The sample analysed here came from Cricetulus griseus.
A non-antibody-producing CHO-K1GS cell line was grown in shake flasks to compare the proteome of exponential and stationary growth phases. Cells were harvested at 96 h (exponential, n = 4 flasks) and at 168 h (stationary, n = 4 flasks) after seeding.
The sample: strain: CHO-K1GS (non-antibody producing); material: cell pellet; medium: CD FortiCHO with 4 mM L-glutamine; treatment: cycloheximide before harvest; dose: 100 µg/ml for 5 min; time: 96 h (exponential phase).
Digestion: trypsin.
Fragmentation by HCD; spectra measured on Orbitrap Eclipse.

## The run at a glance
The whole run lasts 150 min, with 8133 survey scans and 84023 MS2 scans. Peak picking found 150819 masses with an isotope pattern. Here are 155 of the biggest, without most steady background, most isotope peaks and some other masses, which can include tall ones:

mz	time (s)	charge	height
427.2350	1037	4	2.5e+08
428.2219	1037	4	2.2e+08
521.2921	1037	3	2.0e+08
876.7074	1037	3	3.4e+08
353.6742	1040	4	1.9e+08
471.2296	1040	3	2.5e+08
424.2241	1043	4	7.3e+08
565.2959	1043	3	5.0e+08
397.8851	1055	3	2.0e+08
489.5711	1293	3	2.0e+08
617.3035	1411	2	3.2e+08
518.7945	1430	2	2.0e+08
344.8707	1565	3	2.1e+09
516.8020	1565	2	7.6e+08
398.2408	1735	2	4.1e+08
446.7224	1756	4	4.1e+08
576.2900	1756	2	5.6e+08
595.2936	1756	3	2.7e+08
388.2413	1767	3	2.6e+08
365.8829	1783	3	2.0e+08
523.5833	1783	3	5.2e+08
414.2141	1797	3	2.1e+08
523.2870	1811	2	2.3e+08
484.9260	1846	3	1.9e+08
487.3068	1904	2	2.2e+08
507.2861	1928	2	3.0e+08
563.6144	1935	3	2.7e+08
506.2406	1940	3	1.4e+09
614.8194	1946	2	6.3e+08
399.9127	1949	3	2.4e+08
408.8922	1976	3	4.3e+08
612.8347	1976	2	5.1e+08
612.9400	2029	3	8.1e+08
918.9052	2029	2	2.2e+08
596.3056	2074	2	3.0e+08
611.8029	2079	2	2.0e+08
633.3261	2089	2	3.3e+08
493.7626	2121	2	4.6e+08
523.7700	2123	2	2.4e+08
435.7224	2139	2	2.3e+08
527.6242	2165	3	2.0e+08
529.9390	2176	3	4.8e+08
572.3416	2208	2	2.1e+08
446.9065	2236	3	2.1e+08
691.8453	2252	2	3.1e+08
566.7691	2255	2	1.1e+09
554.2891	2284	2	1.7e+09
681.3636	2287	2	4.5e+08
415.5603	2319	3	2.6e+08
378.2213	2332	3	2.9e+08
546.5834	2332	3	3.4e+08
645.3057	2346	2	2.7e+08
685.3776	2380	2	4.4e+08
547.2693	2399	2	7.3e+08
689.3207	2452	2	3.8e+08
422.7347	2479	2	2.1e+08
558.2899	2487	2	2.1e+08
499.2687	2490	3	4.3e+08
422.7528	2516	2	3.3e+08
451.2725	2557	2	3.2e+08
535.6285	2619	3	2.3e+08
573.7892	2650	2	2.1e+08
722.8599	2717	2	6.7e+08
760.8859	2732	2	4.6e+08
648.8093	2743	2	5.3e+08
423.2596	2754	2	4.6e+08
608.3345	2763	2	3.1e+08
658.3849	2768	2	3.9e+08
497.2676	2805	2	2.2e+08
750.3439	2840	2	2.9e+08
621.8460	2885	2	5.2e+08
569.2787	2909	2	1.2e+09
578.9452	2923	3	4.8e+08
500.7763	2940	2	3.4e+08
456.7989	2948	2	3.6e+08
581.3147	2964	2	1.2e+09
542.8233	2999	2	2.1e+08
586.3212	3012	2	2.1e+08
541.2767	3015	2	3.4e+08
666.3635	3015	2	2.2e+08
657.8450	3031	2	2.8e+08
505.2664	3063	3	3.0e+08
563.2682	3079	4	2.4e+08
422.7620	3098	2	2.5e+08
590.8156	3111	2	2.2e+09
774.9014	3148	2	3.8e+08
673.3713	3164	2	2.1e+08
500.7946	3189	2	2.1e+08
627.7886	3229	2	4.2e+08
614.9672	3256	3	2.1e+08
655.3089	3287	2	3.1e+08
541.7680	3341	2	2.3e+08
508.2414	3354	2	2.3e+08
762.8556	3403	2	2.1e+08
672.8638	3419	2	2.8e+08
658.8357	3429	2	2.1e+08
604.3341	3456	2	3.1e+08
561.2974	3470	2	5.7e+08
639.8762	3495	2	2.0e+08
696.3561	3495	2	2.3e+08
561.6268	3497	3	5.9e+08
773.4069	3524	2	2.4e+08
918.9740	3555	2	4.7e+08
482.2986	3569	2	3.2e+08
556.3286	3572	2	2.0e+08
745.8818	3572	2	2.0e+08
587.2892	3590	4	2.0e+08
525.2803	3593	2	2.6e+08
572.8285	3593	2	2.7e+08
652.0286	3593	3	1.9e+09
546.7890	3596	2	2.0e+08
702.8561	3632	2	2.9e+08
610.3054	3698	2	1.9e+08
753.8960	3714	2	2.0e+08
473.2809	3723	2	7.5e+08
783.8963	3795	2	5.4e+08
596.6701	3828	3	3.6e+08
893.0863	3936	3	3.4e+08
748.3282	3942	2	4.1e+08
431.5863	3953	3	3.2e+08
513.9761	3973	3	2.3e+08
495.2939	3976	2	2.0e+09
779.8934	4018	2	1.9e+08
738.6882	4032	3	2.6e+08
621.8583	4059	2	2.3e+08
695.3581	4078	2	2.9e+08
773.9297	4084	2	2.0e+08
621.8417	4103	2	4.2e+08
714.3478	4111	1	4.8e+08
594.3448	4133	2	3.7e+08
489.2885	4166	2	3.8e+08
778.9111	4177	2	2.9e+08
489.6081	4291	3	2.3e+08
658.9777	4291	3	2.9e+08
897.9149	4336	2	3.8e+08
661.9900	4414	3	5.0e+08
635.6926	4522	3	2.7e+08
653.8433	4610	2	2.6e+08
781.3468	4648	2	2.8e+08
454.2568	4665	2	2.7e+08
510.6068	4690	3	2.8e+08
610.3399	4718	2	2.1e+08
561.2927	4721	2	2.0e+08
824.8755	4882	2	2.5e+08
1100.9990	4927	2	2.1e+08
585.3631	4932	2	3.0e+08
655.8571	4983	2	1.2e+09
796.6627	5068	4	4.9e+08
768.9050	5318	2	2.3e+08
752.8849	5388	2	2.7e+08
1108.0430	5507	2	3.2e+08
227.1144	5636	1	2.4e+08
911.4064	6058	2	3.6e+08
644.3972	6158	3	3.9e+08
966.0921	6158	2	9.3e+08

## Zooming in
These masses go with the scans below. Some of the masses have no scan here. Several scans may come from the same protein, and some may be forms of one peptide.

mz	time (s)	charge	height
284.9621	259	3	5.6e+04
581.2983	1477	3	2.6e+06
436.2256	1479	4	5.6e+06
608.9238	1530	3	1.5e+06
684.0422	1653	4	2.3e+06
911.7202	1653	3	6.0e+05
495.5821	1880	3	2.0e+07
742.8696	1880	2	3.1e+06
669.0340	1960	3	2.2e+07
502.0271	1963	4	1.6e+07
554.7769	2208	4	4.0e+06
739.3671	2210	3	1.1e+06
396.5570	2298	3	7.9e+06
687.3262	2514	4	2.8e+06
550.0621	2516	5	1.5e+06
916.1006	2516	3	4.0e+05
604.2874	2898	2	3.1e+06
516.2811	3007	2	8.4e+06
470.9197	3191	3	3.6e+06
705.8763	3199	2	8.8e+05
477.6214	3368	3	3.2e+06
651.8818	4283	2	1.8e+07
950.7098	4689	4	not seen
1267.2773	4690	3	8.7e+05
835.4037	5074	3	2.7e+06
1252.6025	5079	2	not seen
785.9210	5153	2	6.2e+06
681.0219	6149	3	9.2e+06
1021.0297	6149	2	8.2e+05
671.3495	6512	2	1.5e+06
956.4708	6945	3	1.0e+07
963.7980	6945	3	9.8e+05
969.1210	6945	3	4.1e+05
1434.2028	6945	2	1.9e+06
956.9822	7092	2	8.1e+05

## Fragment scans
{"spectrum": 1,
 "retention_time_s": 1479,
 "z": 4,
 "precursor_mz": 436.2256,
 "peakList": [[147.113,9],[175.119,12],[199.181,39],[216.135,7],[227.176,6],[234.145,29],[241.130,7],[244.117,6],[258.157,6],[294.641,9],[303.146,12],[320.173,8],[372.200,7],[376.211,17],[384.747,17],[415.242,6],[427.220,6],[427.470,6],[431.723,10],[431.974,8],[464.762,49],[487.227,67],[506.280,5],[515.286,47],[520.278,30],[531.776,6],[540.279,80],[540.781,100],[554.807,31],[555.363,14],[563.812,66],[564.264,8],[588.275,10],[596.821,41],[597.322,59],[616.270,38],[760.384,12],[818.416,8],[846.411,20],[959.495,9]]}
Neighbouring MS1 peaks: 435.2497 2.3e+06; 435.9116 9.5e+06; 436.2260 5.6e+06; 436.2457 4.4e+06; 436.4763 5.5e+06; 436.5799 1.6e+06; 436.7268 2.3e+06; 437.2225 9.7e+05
Peaks accounted for:
175.119  y1 +R
555.363  y5
384.747  y7^2 +GR
464.762  y8^2 +C(cam)
515.286  y9^2 +T
563.812  y10^2 +P
376.211  y10^3
258.157  b2 +TR
372.200  b3 +N
487.227  b4 +D
244.117  b4^2
616.270  b5 +E
506.280  y9-18^2
554.807  y10-18^2
241.130  b2-17
588.275  a5
431.723  precursor-18^4
431.974  precursor-17^4
Shortlist:
1. TRNDEPTC(cam)GRPLGIR: 99%

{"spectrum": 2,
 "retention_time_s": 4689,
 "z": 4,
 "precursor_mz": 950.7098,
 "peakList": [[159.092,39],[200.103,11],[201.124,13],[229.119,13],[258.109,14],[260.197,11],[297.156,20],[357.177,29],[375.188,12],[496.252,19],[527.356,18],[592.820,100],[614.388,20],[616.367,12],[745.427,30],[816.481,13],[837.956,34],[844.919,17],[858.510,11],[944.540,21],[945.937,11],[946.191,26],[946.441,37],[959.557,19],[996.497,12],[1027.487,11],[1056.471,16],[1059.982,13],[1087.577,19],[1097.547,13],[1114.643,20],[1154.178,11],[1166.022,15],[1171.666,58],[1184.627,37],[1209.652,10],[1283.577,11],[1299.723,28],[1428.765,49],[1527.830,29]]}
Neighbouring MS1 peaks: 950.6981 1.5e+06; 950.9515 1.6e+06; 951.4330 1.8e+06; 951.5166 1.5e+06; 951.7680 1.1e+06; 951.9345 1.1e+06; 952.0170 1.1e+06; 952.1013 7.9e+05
Peaks accounted for:
260.197  y2 +LK
527.356  y5 +PAV
614.388  y6 +S
745.427  y7 +M
858.510  y8 +I
959.557  y9 +T
1209.652  y11 +SY
200.103  b2 +AQ
297.156  b3 +P
496.252  b6 +GAA
258.109  internal-AEG
Shortlist:
1. AQPGAAPGLYQQSAEGSSSQGTTSNSQSYTIMSPAVLK: 90%

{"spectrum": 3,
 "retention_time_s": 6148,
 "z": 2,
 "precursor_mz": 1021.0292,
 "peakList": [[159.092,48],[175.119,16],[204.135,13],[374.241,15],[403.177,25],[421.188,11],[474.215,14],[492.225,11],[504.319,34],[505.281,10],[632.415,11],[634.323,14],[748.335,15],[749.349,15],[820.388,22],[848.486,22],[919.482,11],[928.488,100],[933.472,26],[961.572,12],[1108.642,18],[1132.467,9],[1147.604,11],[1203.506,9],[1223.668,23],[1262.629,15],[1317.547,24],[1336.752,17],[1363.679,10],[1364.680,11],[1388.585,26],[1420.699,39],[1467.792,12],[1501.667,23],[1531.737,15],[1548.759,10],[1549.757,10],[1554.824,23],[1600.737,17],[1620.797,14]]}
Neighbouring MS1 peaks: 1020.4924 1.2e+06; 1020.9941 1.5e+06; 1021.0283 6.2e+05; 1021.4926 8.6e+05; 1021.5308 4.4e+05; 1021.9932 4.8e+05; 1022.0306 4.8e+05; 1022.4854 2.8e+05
Peaks accounted for:
504.319  y4
632.415  y5 +K
848.486  y7 +SE
961.572  y8 +L
1108.642  y9 +F
1223.668  y10 +D
1336.752  y11 +L
1467.792  y12 +M
1554.824  y13 +S
928.488  y16^2 +PGF
919.482  y16-18^2
Shortlist:
1. ANPGFSMLDFLSEKPFIK: 99%
Probably mixed in: FSWAQGTDTILADEMGLGK, charge 2, m/z 1020.49; its peaks: y2 204.135, y4 374.241, b3 421.188, b4 492.225, y5 505.281, y6 634.323, y7 749.349, y8 820.388, y9 933.472, y11 1147.604, y12 1262.629, y13 1363.679, y14 1420.699, y15 1548.759

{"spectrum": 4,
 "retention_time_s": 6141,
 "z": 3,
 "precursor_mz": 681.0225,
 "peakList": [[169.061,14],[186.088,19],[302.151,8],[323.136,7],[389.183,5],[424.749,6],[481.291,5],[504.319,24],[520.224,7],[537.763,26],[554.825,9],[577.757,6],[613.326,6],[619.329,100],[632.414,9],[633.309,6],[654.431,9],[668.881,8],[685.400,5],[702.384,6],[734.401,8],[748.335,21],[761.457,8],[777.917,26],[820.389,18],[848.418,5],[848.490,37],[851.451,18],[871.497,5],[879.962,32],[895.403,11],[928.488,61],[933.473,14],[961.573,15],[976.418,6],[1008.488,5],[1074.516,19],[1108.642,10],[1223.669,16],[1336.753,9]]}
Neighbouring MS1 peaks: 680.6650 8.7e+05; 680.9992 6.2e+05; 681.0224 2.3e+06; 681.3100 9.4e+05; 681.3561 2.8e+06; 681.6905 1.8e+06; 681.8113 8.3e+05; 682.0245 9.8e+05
Same neutral mass as scan 3, at another charge and at about the same time. Shared peaks include scan 3's y4, y5, y7, y8, y9, y10, y11 and y16^2.
Peaks accounted for:
504.319  y4
632.414  y5 +K
761.457  y6 +E
848.490  y7 +S
424.749  y7^2
961.573  y8 +L
481.291  y8^2
1108.642  y9 +F
554.825  y9^2
1223.669  y10 +D
1336.753  y11 +L
668.881  y11^2
734.401  y12^2 +M
777.917  y13^2 +S
851.451  y14^2 +F
879.962  y15^2 +G
928.488  y16^2 +P
619.329  y16^3
186.088  b2 +AN
169.061  b2-17
323.136  b4-17
302.151  internal-PGF
389.183  internal-PGFS
520.224  internal-PGFSM
633.309  internal-PGFSML
Shortlist:
1. ANPGFSMLDFLSEKPFIK: 99%

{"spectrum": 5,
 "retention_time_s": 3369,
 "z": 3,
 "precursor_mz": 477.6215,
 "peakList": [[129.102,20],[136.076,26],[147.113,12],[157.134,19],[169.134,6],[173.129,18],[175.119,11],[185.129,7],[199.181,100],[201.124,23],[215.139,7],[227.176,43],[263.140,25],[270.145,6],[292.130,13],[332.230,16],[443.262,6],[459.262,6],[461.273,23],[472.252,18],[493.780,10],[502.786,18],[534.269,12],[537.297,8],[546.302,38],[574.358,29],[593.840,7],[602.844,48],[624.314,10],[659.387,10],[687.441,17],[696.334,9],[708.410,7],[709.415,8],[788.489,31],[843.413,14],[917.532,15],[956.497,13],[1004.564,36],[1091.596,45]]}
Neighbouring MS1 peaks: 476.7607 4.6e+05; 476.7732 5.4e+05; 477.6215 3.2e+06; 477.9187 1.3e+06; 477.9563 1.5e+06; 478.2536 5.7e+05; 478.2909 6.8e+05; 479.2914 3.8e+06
Peaks accounted for:
147.113  y1 +K
332.230  y3 +GK
461.273  y4 +E
574.358  y5 +I
687.441  y6 +L
788.489  y7 +T
917.532  y8 +E
1004.564  y9 +S
502.786  y9^2
1091.596  y10 +S
546.302  y10^2
602.844  y11^2 +L
659.387  y12^2 +L
227.176  b2 +LL
129.102  y1-18
443.262  y4-18
493.780  y9-18^2
537.297  y10-18^2
593.840  y11-18^2
199.181  a2
173.129  internal-LS-28
201.124  internal-LS
215.139  internal-TL
Shortlist:
1. LLLSSETLIEGKK: 99%

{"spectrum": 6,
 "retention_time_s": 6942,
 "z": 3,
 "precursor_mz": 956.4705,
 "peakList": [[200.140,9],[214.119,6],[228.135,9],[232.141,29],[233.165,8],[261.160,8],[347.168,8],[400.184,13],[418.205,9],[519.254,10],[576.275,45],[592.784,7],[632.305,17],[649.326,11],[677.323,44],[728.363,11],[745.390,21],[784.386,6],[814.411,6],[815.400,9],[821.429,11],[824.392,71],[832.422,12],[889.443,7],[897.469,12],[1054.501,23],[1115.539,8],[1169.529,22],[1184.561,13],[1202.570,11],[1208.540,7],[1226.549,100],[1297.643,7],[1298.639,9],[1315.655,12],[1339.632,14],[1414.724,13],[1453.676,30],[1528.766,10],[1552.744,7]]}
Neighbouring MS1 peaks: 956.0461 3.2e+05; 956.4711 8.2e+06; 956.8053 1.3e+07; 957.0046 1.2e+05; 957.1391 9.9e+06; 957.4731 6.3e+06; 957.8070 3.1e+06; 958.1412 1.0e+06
Peaks accounted for:
232.141  y2 +GR
347.168  y3 +D
418.205  y4 +A
519.254  y5 +T
576.275  y6 +G
677.323  y7 +T
824.392  y8 +F
1054.501  y10 +VM
1169.529  y11 +D
1226.549  y12 +G
1339.632  y13 +I
1453.676  y14 +N
1552.744  y15 +V
261.160  b2 +LF
632.305  b5 +ENQ
745.390  b6 +L
832.422  b7 +S
889.443  b8 +G
1115.539  b10 +PE
1202.570  b11 +S
1315.655  b12 +L
1414.724  b13 +V
1528.766  b14 +N
1208.540  y12-18
728.363  b6-17
814.411  b7-18
815.400  b7-17
1184.561  b11-18
1297.643  b12-18
1298.639  b12-17
233.165  a2
200.140  internal-NI-28
214.119  internal-VN
228.135  internal-NI
400.184  internal-NIGD
Shortlist:
1. LFENQLSGPESLVNIGDVMFTGTADGR: 99%

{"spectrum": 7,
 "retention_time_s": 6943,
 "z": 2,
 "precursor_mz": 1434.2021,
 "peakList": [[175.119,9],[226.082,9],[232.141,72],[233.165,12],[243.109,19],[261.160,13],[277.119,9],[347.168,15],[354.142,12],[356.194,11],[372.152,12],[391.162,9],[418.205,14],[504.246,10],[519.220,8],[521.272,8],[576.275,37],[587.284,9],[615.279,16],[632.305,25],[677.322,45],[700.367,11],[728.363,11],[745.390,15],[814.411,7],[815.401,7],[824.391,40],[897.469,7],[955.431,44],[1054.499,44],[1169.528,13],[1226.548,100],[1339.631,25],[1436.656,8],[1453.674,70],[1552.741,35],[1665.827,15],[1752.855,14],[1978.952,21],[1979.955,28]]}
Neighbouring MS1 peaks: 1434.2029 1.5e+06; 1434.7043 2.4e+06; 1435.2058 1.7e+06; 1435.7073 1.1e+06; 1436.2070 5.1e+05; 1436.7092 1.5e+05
Same neutral mass as scan 6, in a different charge state and at about the same time. Recurring here: that scan's y7, y8, y10, y11, y12, y13, y14 and y15.
Peaks accounted for:
175.119  y1 +R
232.141  y2 +G
347.168  y3 +D
418.205  y4 +A
576.275  y6 +GT
677.322  y7 +T
824.391  y8 +F
955.431  y9 +M
1054.499  y10 +V
1169.528  y11 +D
1226.548  y12 +G
1339.631  y13 +I
1453.674  y14 +N
1552.741  y15 +V
1665.827  y16 +L
1752.855  y17 +S
1978.952  y19 +PE
261.160  b2 +LF
504.246  b4 +EN
632.305  b5 +Q
745.390  b6 +L
1436.656  y14-17
615.279  b5-17
728.363  b6-17
814.411  b7-18
815.401  b7-17
233.165  a2
243.109  internal-NQ
277.119  internal-FE
354.142  internal-ENQ-18
356.194  internal-NQL
372.152  internal-ENQ
391.162  internal-FEN
519.220  internal-FENQ
1979.955  y19 isotope
Shortlist:
1. LFENQLSGPESLVNIGDVMFTGTADGR: 99%

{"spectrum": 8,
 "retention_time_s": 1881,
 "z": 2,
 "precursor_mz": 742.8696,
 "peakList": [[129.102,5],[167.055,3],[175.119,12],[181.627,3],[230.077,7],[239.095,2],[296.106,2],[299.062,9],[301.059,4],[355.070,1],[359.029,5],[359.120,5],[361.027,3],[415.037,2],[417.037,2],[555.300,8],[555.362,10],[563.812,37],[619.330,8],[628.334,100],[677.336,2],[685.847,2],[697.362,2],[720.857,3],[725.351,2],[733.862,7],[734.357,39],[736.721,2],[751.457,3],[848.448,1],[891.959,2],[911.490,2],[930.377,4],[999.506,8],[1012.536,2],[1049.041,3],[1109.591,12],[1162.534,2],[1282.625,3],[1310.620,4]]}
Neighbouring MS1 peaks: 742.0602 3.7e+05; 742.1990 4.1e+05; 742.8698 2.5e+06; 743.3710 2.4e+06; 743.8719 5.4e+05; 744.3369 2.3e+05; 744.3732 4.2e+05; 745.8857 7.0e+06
Relative to scan 1, the neutral mass is about 257.15 Da lighter. Recurring here: scan 1's y1, y5 and y10^2. Moved by the same mass: that scan's b4 to 230.077 (b2 here), b5 to 359.120 (b3 here).
Peaks accounted for:
175.119  y1 +R
555.362  y5
563.812  y10^2
628.334  y11^2 +E
685.847  y12^2 +D
230.077  b2 +ND
359.120  b3 +E
930.377  b8
1310.620  b12
751.457  y7-17
911.490  y8-17
1012.536  y9-17
1109.591  y10-17
555.300  y10-17^2
619.330  y11-18^2
677.336  y12-17^2
1282.625  a12
733.862  precursor-18^2
734.357  precursor-17^2
Shortlist:
1. NDEPTC(cam)GRPLGIR: 90%

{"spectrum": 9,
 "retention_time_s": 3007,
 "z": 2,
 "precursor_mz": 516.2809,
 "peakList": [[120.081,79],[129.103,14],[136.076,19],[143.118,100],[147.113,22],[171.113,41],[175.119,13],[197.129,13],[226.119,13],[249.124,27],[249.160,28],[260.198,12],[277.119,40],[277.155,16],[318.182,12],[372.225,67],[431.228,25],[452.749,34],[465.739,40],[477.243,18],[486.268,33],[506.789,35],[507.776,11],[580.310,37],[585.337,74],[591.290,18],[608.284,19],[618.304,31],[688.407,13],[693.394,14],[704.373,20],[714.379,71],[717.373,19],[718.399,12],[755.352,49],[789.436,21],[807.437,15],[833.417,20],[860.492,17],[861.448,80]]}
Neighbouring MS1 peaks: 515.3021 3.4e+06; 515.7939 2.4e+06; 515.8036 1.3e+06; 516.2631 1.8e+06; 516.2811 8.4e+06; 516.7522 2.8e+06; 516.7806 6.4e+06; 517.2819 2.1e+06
Peaks accounted for:
147.113  y1 +K
372.225  y3 +PQ
486.268  y4 +N
585.337  y5 +V
714.379  y6 +E
861.448  y7 +F
431.228  y7^2
171.113  b2 +GL
318.182  b3 +F
129.103  y1-18
143.118  a2
249.124  internal-FE-28
277.119  internal-FE
120.081  imm. F
Shortlist:
1. GLFEVNPQK: 99%
Probably mixed in: AGPNIYELR, charge 2, m/z 516.78; its peaks: y1 175.119, b3 226.119, y4 580.310, y5 693.394, y6 807.437

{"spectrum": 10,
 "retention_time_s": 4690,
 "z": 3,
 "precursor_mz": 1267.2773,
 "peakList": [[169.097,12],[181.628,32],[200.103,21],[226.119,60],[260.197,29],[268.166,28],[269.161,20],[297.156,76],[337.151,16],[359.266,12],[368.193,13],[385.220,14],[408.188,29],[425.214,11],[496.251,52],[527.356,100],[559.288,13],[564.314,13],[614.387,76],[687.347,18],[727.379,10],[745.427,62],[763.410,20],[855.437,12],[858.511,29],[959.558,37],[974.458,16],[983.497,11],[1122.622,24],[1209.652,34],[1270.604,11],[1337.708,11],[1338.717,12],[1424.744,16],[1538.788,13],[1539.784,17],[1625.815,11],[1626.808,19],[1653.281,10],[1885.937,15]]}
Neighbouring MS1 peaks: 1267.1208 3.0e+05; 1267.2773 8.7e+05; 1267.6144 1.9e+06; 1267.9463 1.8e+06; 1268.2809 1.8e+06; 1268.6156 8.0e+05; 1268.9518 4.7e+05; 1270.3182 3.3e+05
The same neutral mass as scan 2, in a different charge state and at about the same time. Recurring here: scan 2's b6, y2, y5, y6, y7, y8, y9 and y11.
Peaks accounted for:
260.197  y2 +LK
359.266  y3 +V
527.356  y5 +PA
614.387  y6 +S
745.427  y7 +M
858.511  y8 +I
959.558  y9 +T
1122.622  y10 +Y
1209.652  y11 +S
1337.708  y12 +Q
1424.744  y13 +S
1538.788  y14 +N
1625.815  y15 +S
200.103  b2 +AQ
297.156  b3 +P
425.214  b5 +GA
496.251  b6 +A
763.410  b9 +PGL
337.151  b4-17
408.188  b5-17
269.161  a3
169.097  internal-AP
226.119  internal-QP
268.166  internal-PGL
559.288  internal-PGLYQ
687.347  internal-PGLYQQ
1338.717  y12 isotope
1539.784  y14 isotope
1626.808  y15 isotope
Shortlist:
1. AQPGAAPGLYQQSAEGSSSQGTTSNSQSYTIMSPAVLK: 90%

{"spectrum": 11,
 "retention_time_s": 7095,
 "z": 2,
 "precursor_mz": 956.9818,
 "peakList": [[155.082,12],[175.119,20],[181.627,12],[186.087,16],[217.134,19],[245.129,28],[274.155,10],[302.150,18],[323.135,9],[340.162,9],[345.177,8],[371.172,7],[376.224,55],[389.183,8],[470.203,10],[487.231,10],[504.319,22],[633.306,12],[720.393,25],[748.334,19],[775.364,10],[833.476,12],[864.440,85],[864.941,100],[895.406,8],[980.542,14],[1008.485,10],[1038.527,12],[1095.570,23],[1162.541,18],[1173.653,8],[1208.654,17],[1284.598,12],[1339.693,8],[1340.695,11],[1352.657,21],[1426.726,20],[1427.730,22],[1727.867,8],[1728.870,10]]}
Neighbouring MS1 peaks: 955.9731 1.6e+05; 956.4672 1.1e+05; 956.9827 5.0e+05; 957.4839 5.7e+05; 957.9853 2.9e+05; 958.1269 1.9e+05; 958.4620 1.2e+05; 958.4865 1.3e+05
Compared with scan 3, this peptide measures about 128.09 Da lighter. Moved by the same mass: scan 3's y4 to 376.224 (y3 here), y5 to 504.319 (y4 here), y7 to 720.393 (y6 here), y8 to 833.476 (y7 here), y9 to 980.542 (y8 here).
Peaks accounted for:
376.224  y3 +PFI
504.319  y4 +K
720.393  y6 +SE
833.476  y7 +L
980.542  y8 +F
1095.570  y9 +D
1208.654  y10 +L
1339.693  y11 +M
1426.726  y12 +S
1727.867  y15 +PGF
864.440  y15^2
186.087  b2 +AN
340.162  b4 +PG
487.231  b5 +F
323.135  b4-17
470.203  b5-17
155.082  internal-PG
217.134  internal-PF-28
245.129  internal-PF
302.150  internal-PGF
345.177  internal-SEK
389.183  internal-PGFS
633.306  internal-PGFSML
864.941  y15^2 isotope
1340.695  y11 isotope
1427.730  y12 isotope
1728.870  y15 isotope
Shortlist:
1. ANPGFSMLDFLSEKPFI: 99%

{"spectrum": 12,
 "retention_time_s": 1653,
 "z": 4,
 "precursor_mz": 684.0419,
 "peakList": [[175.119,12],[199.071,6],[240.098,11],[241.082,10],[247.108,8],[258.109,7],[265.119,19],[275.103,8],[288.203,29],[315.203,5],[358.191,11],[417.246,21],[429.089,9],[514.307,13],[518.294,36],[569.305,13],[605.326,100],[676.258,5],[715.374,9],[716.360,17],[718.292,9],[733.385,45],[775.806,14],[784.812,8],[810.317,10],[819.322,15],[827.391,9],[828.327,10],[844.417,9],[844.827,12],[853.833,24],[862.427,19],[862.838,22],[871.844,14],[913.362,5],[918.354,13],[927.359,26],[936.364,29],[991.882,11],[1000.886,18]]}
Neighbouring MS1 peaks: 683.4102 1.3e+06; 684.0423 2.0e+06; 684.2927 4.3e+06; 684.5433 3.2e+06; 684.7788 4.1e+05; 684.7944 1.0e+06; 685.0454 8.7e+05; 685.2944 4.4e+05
Peaks accounted for:
175.119  y1 +R
288.203  y2 +I
417.246  y3 +E
518.294  y4 +T
605.326  y5 +S
733.385  y6 +Q
862.427  y7 +E
784.812  b13^2
828.327  b14^2 +S
871.844  b15^2 +S
936.364  b16^2 +E
1000.886  b17^2 +E
715.374  y6-18
716.360  y6-17
358.191  y6-18^2
844.417  y7-18
275.103  b2-18
676.258  b6-18
718.292  b12-18^2
775.806  b13-18^2
819.322  b14-18^2
862.838  b15-18^2
927.359  b16-18^2
991.882  b17-18^2
265.119  a2
240.098  internal-QE-18
258.109  internal-QE
Shortlist:
1. EYGSQESKHEYDDSSEEQSTEIR: 90%

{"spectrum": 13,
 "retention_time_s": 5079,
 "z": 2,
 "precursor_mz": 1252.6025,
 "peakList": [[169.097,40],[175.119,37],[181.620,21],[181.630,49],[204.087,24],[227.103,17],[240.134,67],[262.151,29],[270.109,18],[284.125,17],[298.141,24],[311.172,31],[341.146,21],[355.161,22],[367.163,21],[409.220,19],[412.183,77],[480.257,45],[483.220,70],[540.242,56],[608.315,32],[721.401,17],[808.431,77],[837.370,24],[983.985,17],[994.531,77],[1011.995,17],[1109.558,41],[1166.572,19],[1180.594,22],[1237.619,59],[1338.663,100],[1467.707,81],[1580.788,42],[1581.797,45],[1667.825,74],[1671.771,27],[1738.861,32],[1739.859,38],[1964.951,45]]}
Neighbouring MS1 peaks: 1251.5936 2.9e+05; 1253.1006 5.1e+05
Peaks accounted for:
175.119  y1 +R
262.151  y2 +S
409.220  y3 +F
480.257  y4 +A
608.315  y5 +Q
721.401  y6 +L
808.431  y7 +S
994.531  y9 +SV
1109.558  y10 +D
1180.594  y11 +A
1237.619  y12 +G
1338.663  y13 +T
1467.707  y14 +E
1580.788  y15 +L
1667.825  y16 +S
1738.861  y17 +A
1964.951  y19 +PE
1166.572  y24^2
270.109  b3 +GDP
341.146  b4 +A
412.183  b5 +A
483.220  b6 +A
540.242  b7 +G
837.370  b10 +PEA
169.097  internal-PA
227.103  internal-PE
240.134  internal-PAA
284.125  internal-DPA
298.141  internal-PEA
311.172  internal-PAAA
355.161  internal-DPAA
1581.797  y15 isotope
1739.859  y17 isotope
Shortlist:
1. GDPAAAGPEASLETGADSVSLQAFSR: 99%

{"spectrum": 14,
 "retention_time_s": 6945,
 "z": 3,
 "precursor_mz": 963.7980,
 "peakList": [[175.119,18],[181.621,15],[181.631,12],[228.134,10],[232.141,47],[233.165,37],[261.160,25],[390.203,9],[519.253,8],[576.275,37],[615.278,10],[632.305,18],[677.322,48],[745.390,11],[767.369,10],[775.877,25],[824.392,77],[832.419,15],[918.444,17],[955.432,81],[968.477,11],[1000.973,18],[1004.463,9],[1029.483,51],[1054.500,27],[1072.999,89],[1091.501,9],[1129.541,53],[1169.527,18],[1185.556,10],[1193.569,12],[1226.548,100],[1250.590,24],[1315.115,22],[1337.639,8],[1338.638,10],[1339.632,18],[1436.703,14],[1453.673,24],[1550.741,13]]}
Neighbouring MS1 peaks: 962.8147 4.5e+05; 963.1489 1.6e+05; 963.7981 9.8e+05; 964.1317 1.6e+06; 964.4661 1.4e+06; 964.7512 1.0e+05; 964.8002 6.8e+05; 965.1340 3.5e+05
Relative to scan 6, this peptide measures about 21.98 Da heavier. The peaks in common include that scan's y6, y7, y8, y10, y11, y12, y13 and y14. Moved by the same mass: that scan's b12 to 1337.639, b13 to 1436.703, b14 to 1550.741.
Peaks accounted for:
175.119  y1 +R
232.141  y2 +G
519.253  y5 +TAD
576.275  y6 +G
677.322  y7 +T
824.392  y8 +F
955.432  y9 +M
1054.500  y10 +V
1169.527  y11 +D
1226.548  y12 +G
1339.632  y13 +I
1453.673  y14 +N
1000.973  y19^2
1029.483  y20^2 +G
1072.999  y21^2 +S
1129.541  y22^2 +L
1193.569  y23^2 +Q
1250.590  y24^2 +N
1315.115  y25^2 +E
261.160  b2 +LF
390.203  b3 +E
632.305  b5 +NQ
745.390  b6 +L
832.419  b7 +S
1337.639  b12
1436.703  b13 +V
1550.741  b14 +N
615.278  b5-17
968.477  b9-18
233.165  a2
228.134  internal-NI
1338.638  b12 isotope
Shortlist:
1. LFENQLSGPESLVNIGDVMFTGTADGR, carrying a sodium ion in place of a proton (+21.982 Da) at an undetermined site: 90%

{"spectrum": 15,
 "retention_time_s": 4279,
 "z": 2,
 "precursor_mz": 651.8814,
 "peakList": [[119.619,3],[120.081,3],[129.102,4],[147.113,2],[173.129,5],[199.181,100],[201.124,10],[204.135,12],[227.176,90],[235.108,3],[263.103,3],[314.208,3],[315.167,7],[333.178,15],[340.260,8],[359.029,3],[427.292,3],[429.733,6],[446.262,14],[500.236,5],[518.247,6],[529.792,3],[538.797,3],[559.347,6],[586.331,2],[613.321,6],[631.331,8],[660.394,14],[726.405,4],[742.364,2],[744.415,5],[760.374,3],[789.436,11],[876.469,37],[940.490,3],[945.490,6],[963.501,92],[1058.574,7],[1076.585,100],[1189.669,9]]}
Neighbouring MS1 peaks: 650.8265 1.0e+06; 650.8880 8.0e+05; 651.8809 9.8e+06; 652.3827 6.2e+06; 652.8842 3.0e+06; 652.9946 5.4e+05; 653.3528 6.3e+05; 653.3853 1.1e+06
Against scan 5, this peptide measures about 128.09 Da lighter. The peaks in common include scan 5's b2 and y1. Moved by the same mass: that scan's y3 to 204.135 (y2 here), y4 to 333.178 (y3 here), y5 to 446.262 (y4 here), y6 to 559.347 (y5 here), y7 to 660.394 (y6 here).
Peaks accounted for:
147.113  y1 +K
204.135  y2 +G
333.178  y3 +E
446.262  y4 +I
559.347  y5 +L
660.394  y6 +T
789.436  y7 +E
876.469  y8 +S
963.501  y9 +S
1076.585  y10 +L
538.797  y10^2
1189.669  y11 +L
227.176  b2 +LL
340.260  b3 +L
427.292  b4 +S
744.415  b7 +SET
129.102  y1-18
315.167  y3-18
429.733  y8-18^2
945.490  y9-18
1058.574  y10-18
529.792  y10-18^2
586.331  y11-18^2
726.405  b7-18
199.181  a2
173.129  internal-LS-28
201.124  internal-LS
314.208  internal-LLS
Shortlist:
1. LLLSSETLIEGK: 99%

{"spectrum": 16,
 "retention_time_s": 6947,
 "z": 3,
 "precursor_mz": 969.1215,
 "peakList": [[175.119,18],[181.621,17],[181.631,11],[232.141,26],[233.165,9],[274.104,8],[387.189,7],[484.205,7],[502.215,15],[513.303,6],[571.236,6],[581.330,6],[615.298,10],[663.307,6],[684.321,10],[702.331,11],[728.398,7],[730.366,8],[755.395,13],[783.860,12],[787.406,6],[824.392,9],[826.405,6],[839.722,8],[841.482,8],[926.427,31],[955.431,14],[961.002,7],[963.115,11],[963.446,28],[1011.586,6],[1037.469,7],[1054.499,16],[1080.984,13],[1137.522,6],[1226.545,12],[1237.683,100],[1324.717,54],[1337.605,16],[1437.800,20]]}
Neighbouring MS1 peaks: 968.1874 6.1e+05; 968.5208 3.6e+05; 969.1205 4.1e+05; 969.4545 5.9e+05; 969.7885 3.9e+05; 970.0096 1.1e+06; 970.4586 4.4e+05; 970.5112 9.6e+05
Peaks accounted for:
175.119  y1 +R
232.141  y2 +G
824.392  y8
955.431  y9 +M
1054.499  y10 +V
1226.545  y12 +GD
1037.469  y20^2
1080.984  y21^2 +S
1137.522  y22^2 +L
233.165  a2
963.115  precursor-18^3
963.446  precursor-17^3
Shortlist:
1. LFENQLSGPESLVNIGDVMFTGTADGR with a potassium ion in place of a proton (+37.956 Da); the site is not settled: 40%

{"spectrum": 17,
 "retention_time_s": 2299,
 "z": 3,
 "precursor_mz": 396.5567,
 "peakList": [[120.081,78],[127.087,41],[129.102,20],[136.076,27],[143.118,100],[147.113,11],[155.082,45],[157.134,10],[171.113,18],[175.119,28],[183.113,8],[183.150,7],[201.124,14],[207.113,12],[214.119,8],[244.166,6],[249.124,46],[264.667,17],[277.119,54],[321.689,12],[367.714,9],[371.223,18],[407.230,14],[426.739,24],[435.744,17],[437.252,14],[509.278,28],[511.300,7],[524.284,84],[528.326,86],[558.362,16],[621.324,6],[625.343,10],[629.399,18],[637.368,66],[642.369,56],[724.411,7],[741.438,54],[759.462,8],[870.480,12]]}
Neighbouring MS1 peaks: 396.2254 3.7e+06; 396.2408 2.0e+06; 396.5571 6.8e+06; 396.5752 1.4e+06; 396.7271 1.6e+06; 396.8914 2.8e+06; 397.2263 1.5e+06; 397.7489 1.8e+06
Compared with scan 9, the neutral mass is about 156.10 Da heavier. Shared peaks include scan 9's b2. Moved by the same mass, divided by the ion's charge: scan 9's y3 to 528.326 (y4 here), y4 to 642.369 (y5 here), y5 to 741.438 (y6 here), y6 to 870.480 (y7 here), y7^2 to 509.278 (y8^2 here).
Peaks accounted for:
175.119  y1 +R
528.326  y4 +PQK
264.667  y4^2
642.369  y5 +N
321.689  y5^2
741.438  y6 +V
371.223  y6^2
870.480  y7 +E
435.744  y7^2
509.278  y8^2 +F
171.113  b2 +GL
511.300  y4-17
625.343  y5-17
724.411  y6-17
426.739  y7-18^2
143.118  a2
214.119  internal-VN
249.124  internal-FE-28
277.119  internal-FE
120.081  imm. F
Shortlist:
1. GLFEVNPQKR: 99%

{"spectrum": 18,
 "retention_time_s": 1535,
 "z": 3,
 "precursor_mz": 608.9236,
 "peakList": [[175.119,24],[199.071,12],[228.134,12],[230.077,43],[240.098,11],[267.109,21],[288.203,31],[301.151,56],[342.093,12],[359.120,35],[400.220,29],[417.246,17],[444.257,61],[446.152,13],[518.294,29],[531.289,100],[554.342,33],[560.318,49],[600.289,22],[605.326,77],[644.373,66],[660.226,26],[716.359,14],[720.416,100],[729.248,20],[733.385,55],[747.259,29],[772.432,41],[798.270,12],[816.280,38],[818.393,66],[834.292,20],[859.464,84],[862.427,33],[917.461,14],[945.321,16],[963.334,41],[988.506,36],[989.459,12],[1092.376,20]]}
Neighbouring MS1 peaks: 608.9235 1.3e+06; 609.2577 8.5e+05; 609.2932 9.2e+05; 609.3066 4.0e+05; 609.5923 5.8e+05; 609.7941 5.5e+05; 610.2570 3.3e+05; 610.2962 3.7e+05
Relative to scan 12, the neutral mass is about 908.39 Da lighter. The peaks in common include scan 12's y1, y2, y3, y4, y5, y6 and y7.
Peaks accounted for:
175.119  y1 +R
288.203  y2 +I
417.246  y3 +E
518.294  y4 +T
605.326  y5 +S
733.385  y6 +Q
862.427  y7 +E
267.109  b2 +HE
660.226  b5 +YDD
747.259  b6 +S
834.292  b7 +S
963.334  b8 +E
1092.376  b9 +E
400.220  y3-17
716.359  y6-17
729.248  b6-18
816.280  b7-18
945.321  b8-18
Shortlist:
1. HEYDDSSEEQSTEIR: 99%
Probably mixed in: NDESQLSPATR, charge 2, m/z 609.29; its peaks: b2 230.077, b3 359.120, y4 444.257, b4 446.152, y5 531.289, y6 644.373, y7 772.432, y8 859.464, y9 988.506

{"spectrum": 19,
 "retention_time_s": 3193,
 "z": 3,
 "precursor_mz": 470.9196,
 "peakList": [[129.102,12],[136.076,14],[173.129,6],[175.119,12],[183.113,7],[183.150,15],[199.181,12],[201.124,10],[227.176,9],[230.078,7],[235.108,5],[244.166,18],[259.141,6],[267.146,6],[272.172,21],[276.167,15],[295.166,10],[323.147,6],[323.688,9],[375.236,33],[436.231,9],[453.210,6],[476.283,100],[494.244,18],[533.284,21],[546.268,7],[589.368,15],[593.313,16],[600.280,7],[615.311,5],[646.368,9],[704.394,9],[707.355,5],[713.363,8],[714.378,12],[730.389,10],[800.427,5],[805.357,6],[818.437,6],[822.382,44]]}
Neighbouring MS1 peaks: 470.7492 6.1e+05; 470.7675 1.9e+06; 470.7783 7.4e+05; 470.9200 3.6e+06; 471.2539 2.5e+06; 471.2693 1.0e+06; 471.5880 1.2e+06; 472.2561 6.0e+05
Peaks accounted for:
175.119  y1 +R
276.167  y2 +T
375.236  y3 +V
476.283  y4 +T
589.368  y5 +L
704.394  y6 +D
818.437  y7 +N
494.244  b4
593.313  b5 +V
707.355  b6 +N
822.382  b7 +D
259.141  y2-17
800.427  y7-18
805.357  b7-17
173.129  internal-TV-28
183.113  internal-TV-18
201.124  internal-TV
230.078  internal-ND
235.108  internal-SF
Shortlist:
1. KMSFVNDLTVTR: 99%

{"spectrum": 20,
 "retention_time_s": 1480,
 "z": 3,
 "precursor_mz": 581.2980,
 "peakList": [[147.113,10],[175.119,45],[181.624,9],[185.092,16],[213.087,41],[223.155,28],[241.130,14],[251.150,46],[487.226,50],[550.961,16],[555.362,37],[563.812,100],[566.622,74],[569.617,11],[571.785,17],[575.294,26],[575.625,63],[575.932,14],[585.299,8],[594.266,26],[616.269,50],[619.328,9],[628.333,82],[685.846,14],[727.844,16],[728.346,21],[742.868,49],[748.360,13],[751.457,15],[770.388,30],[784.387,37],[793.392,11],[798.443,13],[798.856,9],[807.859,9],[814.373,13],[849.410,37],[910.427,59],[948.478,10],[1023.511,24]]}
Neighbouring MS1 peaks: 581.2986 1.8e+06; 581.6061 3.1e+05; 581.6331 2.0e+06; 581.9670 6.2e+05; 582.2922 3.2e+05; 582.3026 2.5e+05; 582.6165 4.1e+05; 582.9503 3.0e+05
The same neutral mass as scan 1, at another charge and at about the same time. Recurring here: that scan's b4, b5, y1, y5 and y10^2.
Peaks accounted for:
175.119  y1 +R
555.362  y5
563.812  y10^2
628.333  y11^2 +E
685.846  y12^2 +D
742.868  y13^2 +N
487.226  b4
616.269  b5 +E
814.373  b7 +PT
594.266  b10^2 +C(cam)GR
727.844  b13^2 +PLG
784.387  b14^2 +I
751.457  y7-17
619.328  y11-18^2
241.130  b2-17
575.294  precursor-18^3
575.625  precursor-17^3
728.346  b13^2 isotope
Shortlist:
1. TRNDEPTC(cam)GRPLGIR: 99%

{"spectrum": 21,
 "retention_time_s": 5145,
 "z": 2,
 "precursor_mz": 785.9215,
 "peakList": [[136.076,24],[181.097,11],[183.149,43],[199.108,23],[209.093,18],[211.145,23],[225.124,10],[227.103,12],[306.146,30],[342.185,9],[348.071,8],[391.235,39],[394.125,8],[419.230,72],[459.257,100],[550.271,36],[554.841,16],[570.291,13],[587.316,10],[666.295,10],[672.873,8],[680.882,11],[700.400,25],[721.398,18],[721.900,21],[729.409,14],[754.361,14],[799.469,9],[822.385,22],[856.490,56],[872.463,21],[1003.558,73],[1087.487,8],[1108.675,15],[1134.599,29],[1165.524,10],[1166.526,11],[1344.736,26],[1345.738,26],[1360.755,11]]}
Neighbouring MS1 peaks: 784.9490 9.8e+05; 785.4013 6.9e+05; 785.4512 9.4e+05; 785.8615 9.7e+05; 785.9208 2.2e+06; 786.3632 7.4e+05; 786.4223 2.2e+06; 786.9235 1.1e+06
Peaks accounted for:
459.257  y4
587.316  y5 +Q
700.400  y6 +L
799.469  y7 +V
856.490  y8 +G
1003.558  y9 +F
1134.599  y10 +M
1344.736  y12 +PL
672.873  y12^2
721.398  y13^2 +P
227.103  b2 +EP
570.291  y5-17
391.235  y7-18^2
209.093  b2-18
306.146  b3-18
419.230  b4-18
550.271  b5-18
754.361  b7-18
199.108  a2
183.149  internal-PL-28
211.145  internal-PL
342.185  internal-PLM
721.900  y13^2 isotope
1345.738  y12 isotope
Shortlist:
1. EPPLMFGVLQPNTK: 99%

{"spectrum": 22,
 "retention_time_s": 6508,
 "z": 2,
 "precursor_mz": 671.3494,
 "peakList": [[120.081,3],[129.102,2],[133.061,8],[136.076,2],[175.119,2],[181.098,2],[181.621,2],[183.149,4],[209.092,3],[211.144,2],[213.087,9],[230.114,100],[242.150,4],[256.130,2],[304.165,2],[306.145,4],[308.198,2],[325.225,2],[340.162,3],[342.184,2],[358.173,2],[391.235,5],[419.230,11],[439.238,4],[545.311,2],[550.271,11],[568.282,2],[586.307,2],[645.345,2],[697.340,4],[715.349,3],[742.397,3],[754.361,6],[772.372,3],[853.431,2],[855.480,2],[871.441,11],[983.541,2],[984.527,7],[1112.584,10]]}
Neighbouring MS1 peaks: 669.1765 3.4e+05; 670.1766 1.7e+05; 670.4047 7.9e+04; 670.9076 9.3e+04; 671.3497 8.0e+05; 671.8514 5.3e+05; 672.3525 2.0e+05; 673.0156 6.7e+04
Peaks accounted for:
133.061  y1 +N
230.114  y2 +P
358.173  y3 +Q
568.282  b5
715.349  b6 +F
772.372  b7 +G
871.441  b8 +V
984.527  b9 +L
1112.584  b10 +Q
213.087  y2-17
340.162  y3-18
209.092  b2-18
306.145  b3-18
419.230  b4-18
550.271  b5-18
697.340  b6-18
754.361  b7-18
853.431  b8-18
183.149  internal-PL-28
211.144  internal-PL
242.150  internal-LQ
304.165  internal-FGV
308.198  internal-PPL
342.184  internal-PLM
439.238  internal-PPLM
586.307  internal-PPLMF
645.345  internal-PLMFGV
120.081  imm. F
Shortlist:
1. EPPLMFGVLQPN: 99%

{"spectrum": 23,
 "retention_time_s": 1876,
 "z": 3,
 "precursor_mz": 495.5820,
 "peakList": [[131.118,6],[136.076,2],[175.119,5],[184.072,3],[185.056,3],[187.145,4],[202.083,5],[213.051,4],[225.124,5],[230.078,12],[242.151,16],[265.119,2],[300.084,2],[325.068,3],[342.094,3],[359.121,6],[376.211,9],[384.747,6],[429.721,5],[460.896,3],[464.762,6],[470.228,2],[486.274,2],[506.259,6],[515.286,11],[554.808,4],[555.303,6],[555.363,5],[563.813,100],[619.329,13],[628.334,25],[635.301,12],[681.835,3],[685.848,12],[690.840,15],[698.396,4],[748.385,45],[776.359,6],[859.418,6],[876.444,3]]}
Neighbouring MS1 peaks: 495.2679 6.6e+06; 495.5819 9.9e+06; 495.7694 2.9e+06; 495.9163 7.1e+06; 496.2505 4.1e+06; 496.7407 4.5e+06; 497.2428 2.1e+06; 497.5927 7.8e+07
The same neutral mass as scan 8, at another charge and at about the same time. Shared peaks include scan 8's b2, b3, y1, y5, y10^2, y11^2 and y12^2.
Peaks accounted for:
175.119  y1 +R
555.363  y5
384.747  y7^2 +GR
464.762  y8^2 +C(cam)
515.286  y9^2 +T
563.813  y10^2 +P
376.211  y10^3
628.334  y11^2 +E
685.848  y12^2 +D
230.078  b2 +ND
359.121  b3 +E
554.808  y10-18^2
555.303  y10-17^2
619.329  y11-18^2
213.051  b2-17
342.094  b3-17
202.083  a2
Shortlist:
1. NDEPTC(cam)GRPLGIR: 99%

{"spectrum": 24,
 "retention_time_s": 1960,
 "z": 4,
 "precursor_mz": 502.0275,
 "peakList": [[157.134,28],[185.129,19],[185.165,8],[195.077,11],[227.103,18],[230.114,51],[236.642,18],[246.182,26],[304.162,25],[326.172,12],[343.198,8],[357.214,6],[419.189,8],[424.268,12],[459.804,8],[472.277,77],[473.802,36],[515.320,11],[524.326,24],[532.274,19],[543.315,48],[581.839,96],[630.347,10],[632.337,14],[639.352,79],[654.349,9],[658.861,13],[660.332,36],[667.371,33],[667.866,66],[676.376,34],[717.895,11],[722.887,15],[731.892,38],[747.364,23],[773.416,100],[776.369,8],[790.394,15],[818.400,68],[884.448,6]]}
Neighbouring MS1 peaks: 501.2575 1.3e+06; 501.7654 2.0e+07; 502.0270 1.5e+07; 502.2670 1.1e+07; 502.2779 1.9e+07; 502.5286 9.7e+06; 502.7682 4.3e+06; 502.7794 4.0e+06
Peaks accounted for:
246.182  y2 +VK
472.277  y4 +PE
236.642  y4^2
543.315  y5 +A
424.268  b7^2
473.802  b8^2 +V
524.326  b9^2 +T
581.839  b10^2 +D
639.352  b11^2 +D
667.866  b12^2 +G
731.892  b13^2 +Q
357.214  y3-18
654.349  y6-17
515.320  b9-18^2
630.347  b11-18^2
658.861  b12-18^2
722.887  b13-18^2
227.103  internal-PE
326.172  internal-PEV
Shortlist:
1. RPLRPQVVTDDGQAPEVK: 99%

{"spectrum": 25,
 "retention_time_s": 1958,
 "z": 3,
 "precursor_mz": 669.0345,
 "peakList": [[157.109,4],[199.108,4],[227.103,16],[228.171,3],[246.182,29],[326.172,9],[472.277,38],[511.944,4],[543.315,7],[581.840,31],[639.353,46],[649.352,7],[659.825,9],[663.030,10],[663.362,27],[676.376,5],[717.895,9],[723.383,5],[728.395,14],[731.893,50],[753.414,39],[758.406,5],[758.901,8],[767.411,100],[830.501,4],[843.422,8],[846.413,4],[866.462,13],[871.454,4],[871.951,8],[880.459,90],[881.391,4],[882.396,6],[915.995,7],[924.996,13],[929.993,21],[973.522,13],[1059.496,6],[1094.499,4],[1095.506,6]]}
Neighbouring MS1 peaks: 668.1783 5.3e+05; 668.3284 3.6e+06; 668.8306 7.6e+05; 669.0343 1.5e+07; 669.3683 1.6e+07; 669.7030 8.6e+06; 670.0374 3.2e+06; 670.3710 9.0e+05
The same neutral mass as scan 24, at another charge and at about the same time. Shared peaks include that scan's b10^2, b11^2, b13^2, y2, y4 and y5.
Peaks accounted for:
246.182  y2 +VK
472.277  y4 +PE
543.315  y5 +A
728.395  y7 +GQ
843.422  y8 +D
1059.496  y10 +TD
924.996  y17^2
581.840  b10^2
639.353  b11^2 +D
731.893  b13^2 +GQ
767.411  b14^2 +A
880.459  b16^2 +PE
929.993  b17^2 +V
228.171  y2-18
915.995  y17-18^2
830.501  b7-17
723.383  b13-17^2
758.406  b14-18^2
758.901  b14-17^2
871.454  b16-18^2
871.951  b16-17^2
663.030  precursor-18^3
663.362  precursor-17^3
199.108  internal-PE-28
227.103  internal-PE
326.172  internal-PEV
Shortlist:
1. RPLRPQVVTDDGQAPEVK: 90%

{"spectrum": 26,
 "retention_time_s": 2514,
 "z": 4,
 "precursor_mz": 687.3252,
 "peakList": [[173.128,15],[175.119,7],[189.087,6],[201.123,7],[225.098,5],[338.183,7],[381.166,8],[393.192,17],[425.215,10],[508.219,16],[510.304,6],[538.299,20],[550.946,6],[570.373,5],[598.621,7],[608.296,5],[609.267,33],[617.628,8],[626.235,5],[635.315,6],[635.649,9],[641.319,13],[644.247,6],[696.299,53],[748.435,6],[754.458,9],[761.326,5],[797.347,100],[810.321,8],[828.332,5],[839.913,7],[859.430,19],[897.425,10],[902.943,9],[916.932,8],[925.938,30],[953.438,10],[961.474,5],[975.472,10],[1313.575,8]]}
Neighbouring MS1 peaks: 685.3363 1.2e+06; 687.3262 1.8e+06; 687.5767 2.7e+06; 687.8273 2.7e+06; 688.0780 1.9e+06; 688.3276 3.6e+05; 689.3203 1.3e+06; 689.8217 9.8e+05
Peaks accounted for:
175.119  y1 +R
393.192  y3 +SM
508.219  y4 +D
609.267  y5 +T
696.299  y6 +S
797.347  y7 +T
953.438  y9 +GV
201.123  b2 +SL
425.215  b4 +SH
538.299  b5 +L
748.435  b7 +PL
839.913  b15^2
897.425  b16^2 +D
598.621  b16^3
925.938  b17^2 +G
617.628  b17^3
975.472  b18^2 +V
916.932  b17-18^2
173.128  a2
510.304  a5
189.087  internal-TS
225.098  internal-SH
338.183  internal-LSH
Shortlist:
1. SLSHLPLHSNKEDGYDGVTSTDSMR: 99%

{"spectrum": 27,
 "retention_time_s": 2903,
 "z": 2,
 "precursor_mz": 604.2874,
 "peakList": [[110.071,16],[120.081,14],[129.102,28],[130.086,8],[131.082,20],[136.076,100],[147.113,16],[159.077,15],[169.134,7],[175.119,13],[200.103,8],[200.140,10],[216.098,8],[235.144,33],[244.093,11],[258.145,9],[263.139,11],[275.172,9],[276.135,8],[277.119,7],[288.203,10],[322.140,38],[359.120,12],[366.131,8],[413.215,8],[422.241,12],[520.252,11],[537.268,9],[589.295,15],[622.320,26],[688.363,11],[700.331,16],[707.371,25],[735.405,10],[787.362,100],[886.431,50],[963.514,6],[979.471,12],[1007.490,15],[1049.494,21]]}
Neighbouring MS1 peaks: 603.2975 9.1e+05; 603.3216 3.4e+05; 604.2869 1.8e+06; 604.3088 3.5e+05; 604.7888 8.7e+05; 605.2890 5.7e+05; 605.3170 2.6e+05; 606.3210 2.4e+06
Peaks accounted for:
147.113  y1 +K
275.172  y2 +Q
422.241  y3 +F
537.268  y4 +D
700.331  y5 +Y
787.362  y6 +S
886.431  y7 +V
1049.494  y8 +Y
159.077  b2 +SA
322.140  b3 +Y
129.102  y1-18
130.086  y1-17
258.145  y2-17
131.082  a2
235.144  internal-YV-28
263.139  internal-YV
276.135  internal-FQ
366.131  internal-SYD
120.081  imm. F
136.076  imm. Y
Shortlist:
1. SAYVSYDFQK: 99%
Probably mixed in: NEDIIPTNYK, charge 2, m/z 603.80; its peaks: b2 244.093, b3 359.120, y5 622.320, y6 735.405, y8 963.514

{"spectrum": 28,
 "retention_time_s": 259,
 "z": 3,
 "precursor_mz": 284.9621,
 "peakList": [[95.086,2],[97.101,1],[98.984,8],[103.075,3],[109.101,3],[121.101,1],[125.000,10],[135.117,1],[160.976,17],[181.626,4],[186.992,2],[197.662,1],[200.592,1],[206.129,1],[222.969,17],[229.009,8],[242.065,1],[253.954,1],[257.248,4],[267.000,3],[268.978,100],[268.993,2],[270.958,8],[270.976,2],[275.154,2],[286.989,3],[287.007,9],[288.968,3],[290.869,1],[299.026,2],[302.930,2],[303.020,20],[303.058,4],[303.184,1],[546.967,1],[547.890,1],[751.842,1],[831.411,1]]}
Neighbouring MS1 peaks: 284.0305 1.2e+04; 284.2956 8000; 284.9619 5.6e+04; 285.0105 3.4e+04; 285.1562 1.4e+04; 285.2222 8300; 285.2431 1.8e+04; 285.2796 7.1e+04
Peaks accounted for: -
Shortlist: no confident match

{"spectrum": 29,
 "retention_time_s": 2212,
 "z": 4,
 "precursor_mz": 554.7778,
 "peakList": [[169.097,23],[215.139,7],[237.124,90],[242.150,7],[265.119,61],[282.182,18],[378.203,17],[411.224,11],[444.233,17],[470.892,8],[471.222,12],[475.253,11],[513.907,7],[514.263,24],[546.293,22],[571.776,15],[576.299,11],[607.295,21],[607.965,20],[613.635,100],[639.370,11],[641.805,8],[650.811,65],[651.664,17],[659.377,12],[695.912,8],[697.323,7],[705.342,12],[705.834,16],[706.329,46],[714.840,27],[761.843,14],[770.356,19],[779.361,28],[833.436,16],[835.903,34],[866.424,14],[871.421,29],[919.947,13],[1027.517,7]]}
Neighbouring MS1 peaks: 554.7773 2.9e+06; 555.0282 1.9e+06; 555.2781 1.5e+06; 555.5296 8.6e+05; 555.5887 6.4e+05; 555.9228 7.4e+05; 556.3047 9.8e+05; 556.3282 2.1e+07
Peaks accounted for:
576.299  y6
705.342  y7 +E
833.436  y8 +K
1027.517  y10 +GH
514.263  y10^2
571.776  y11^2 +D
607.295  y12^2 +A
650.811  y13^2 +S
714.840  y14^2 +Q
779.361  y15^2 +E
835.903  y16^2 +L
919.947  y18^2 +PA
613.635  y18^3
265.119  b2 +TY
378.203  b3 +I
475.253  b4 +P
546.293  b5 +A
659.377  b6 +L
871.421  b16^2
641.805  y13-18^2
705.834  y14-18^2
706.329  y14-17^2
770.356  y15-18^2
237.124  a2
169.097  internal-PA
282.182  internal-IPA
411.224  internal-PALE
Shortlist:
1. TYIPALEQSADGHKETGPSSK: 99%

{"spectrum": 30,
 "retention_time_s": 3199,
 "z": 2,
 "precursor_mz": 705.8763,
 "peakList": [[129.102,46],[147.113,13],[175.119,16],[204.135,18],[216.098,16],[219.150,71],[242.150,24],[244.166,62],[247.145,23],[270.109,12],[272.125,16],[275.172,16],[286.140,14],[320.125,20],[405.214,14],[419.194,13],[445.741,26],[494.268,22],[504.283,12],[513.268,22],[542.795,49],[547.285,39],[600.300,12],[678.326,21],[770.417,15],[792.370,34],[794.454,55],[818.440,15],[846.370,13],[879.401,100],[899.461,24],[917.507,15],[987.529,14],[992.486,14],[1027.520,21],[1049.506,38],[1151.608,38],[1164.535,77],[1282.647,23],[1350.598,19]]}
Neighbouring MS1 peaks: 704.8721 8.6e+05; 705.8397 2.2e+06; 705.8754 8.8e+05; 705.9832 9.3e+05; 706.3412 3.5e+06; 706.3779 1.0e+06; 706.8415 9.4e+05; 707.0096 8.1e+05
Peaks accounted for:
175.119  y1 +R
818.440  y7
917.507  y8 +V
1151.608  y10 +SF
1282.647  y11 +M
Shortlist:
1. KMSFVNDLTVTR: 90%
Probably mixed in: VFDGLSNMGSQAGK, charge 2, m/z 705.84; its peaks: y1 147.113, y2 204.135, b2 247.145, y3 275.172, b4 419.194, y6 547.285, y7 678.326, y8 792.370, y9 879.401, y10 992.486, y11 1049.506, y12 1164.535

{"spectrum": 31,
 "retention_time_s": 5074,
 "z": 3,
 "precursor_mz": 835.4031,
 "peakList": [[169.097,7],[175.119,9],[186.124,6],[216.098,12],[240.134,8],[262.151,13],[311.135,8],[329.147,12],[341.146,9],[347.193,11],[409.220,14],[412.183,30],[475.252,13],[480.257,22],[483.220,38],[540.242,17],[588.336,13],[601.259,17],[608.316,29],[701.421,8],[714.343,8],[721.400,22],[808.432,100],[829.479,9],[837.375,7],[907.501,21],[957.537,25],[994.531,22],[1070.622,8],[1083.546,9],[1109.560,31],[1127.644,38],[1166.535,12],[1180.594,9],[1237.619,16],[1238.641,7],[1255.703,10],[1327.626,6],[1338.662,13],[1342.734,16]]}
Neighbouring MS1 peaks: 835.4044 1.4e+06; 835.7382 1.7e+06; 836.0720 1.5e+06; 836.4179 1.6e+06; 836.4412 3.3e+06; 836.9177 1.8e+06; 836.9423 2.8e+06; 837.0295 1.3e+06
Same neutral mass as scan 13, at another charge and at about the same time. The peaks in common include that scan's y5, y6, y7, y9, y10, y11, y12 and y13.
Peaks accounted for:
175.119  y1 +R
262.151  y2 +S
409.220  y3 +F
480.257  y4 +A
608.316  y5 +Q
721.400  y6 +L
808.432  y7 +S
907.501  y8 +V
994.531  y9 +S
1109.560  y10 +D
1180.594  y11 +A
1237.619  y12 +G
1338.662  y13 +T
341.146  b4
412.183  b5 +A
483.220  b6 +A
540.242  b7 +G
837.375  b10 +PEA
1166.535  b13 +SLE
169.097  internal-PA
240.134  internal-PAA
Shortlist:
1. GDPAAAGPEASLETGADSVSLQAFSR: 99%

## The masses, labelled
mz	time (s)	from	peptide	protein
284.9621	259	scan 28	unknown	-
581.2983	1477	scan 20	TRNDEPTC(cam)GRPLGIR	Apmap
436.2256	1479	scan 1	TRNDEPTC(cam)GRPLGIR	Apmap
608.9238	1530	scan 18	HEYDDSSEEQSTEIR	Rbm10
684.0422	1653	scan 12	EYGSQESKHEYDDSSEEQSTEIR	Rbm10
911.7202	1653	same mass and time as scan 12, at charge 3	EYGSQESKHEYDDSSEEQSTEIR	Rbm10
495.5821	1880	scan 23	NDEPTC(cam)GRPLGIR	Apmap
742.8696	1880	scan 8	NDEPTC(cam)GRPLGIR	Apmap
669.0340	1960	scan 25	RPLRPQVVTDDGQAPEVK	Apmap
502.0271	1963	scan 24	RPLRPQVVTDDGQAPEVK	Apmap
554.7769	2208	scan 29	TYIPALEQSADGHKETGPSSK	Rbm10
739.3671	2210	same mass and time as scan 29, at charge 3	TYIPALEQSADGHKETGPSSK	Rbm10
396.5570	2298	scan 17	GLFEVNPQKR	Apmap
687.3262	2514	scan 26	SLSHLPLHSNKEDGYDGVTSTDSMR	Tmem106b
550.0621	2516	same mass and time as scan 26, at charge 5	SLSHLPLHSNKEDGYDGVTSTDSMR	Tmem106b
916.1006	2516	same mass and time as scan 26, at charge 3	SLSHLPLHSNKEDGYDGVTSTDSMR	Tmem106b
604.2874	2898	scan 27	SAYVSYDFQK	Tmem106b
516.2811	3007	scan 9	GLFEVNPQK	Apmap
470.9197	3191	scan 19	KMSFVNDLTVTR	Apmap
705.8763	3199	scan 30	KMSFVNDLTVTR	Apmap
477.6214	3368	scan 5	LLLSSETLIEGKK	Apmap
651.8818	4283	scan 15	LLLSSETLIEGK	Apmap
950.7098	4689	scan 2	AQPGAAPGLYQQSAEGSSSQGTTSNSQSYTIMSPAVLK	Rbm10
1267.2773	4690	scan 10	AQPGAAPGLYQQSAEGSSSQGTTSNSQSYTIMSPAVLK	Rbm10
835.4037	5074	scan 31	GDPAAAGPEASLETGADSVSLQAFSR	Rbm10
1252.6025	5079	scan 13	GDPAAAGPEASLETGADSVSLQAFSR	Rbm10
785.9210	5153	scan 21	EPPLMFGVLQPNTK	Apmap
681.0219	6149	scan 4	ANPGFSMLDFLSEKPFIK	Apmap
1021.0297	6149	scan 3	ANPGFSMLDFLSEKPFIK	Apmap
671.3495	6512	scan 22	EPPLMFGVLQPN	Apmap
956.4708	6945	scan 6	LFENQLSGPESLVNIGDVMFTGTADGR	Apmap
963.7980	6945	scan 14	LFENQLSGPESLVNIGDVMFTGTADGR with a sodium ion in place of a proton (+21.982 Da); the site is not settled	Apmap
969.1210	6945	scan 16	LFENQLSGPESLVNIGDVMFTGTADGR, carrying a potassium ion in place of a proton (+37.956 Da) at an undetermined site (only a guess)	Apmap, if the peptide is right
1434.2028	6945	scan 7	LFENQLSGPESLVNIGDVMFTGTADGR	Apmap
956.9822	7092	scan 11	ANPGFSMLDFLSEKPFI	Apmap

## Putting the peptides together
- Scans 1, 3, 4, 5, 6, 7, 8, 9, 11, 14, 15, 17, 19, 20, 21, 22, 23, 24, 25 and 30: 13 peptides of Adipocyte plasma membrane-associated protein (Apmap, G3H6Z8). These scans cover residues 11-28, 73-86, 93-119, 141-155, 170-179, 183-206 and 324-341 of its 415 residues. Scan 16 may belong here too.
- Scans 2, 10, 12, 13, 18, 29 and 31: 5 peptides of RNA-binding protein 10 (Rbm10, A0A8C2MGY5). These scans cover residues 47-69, 395-458 and 536-556 of its 852 residues.
- Scans 26 and 27: 2 peptides of Transmembrane protein 106B (Tmem106b, G3GW36). These scans cover residues 4-28 and 131-140 of its 275 residues.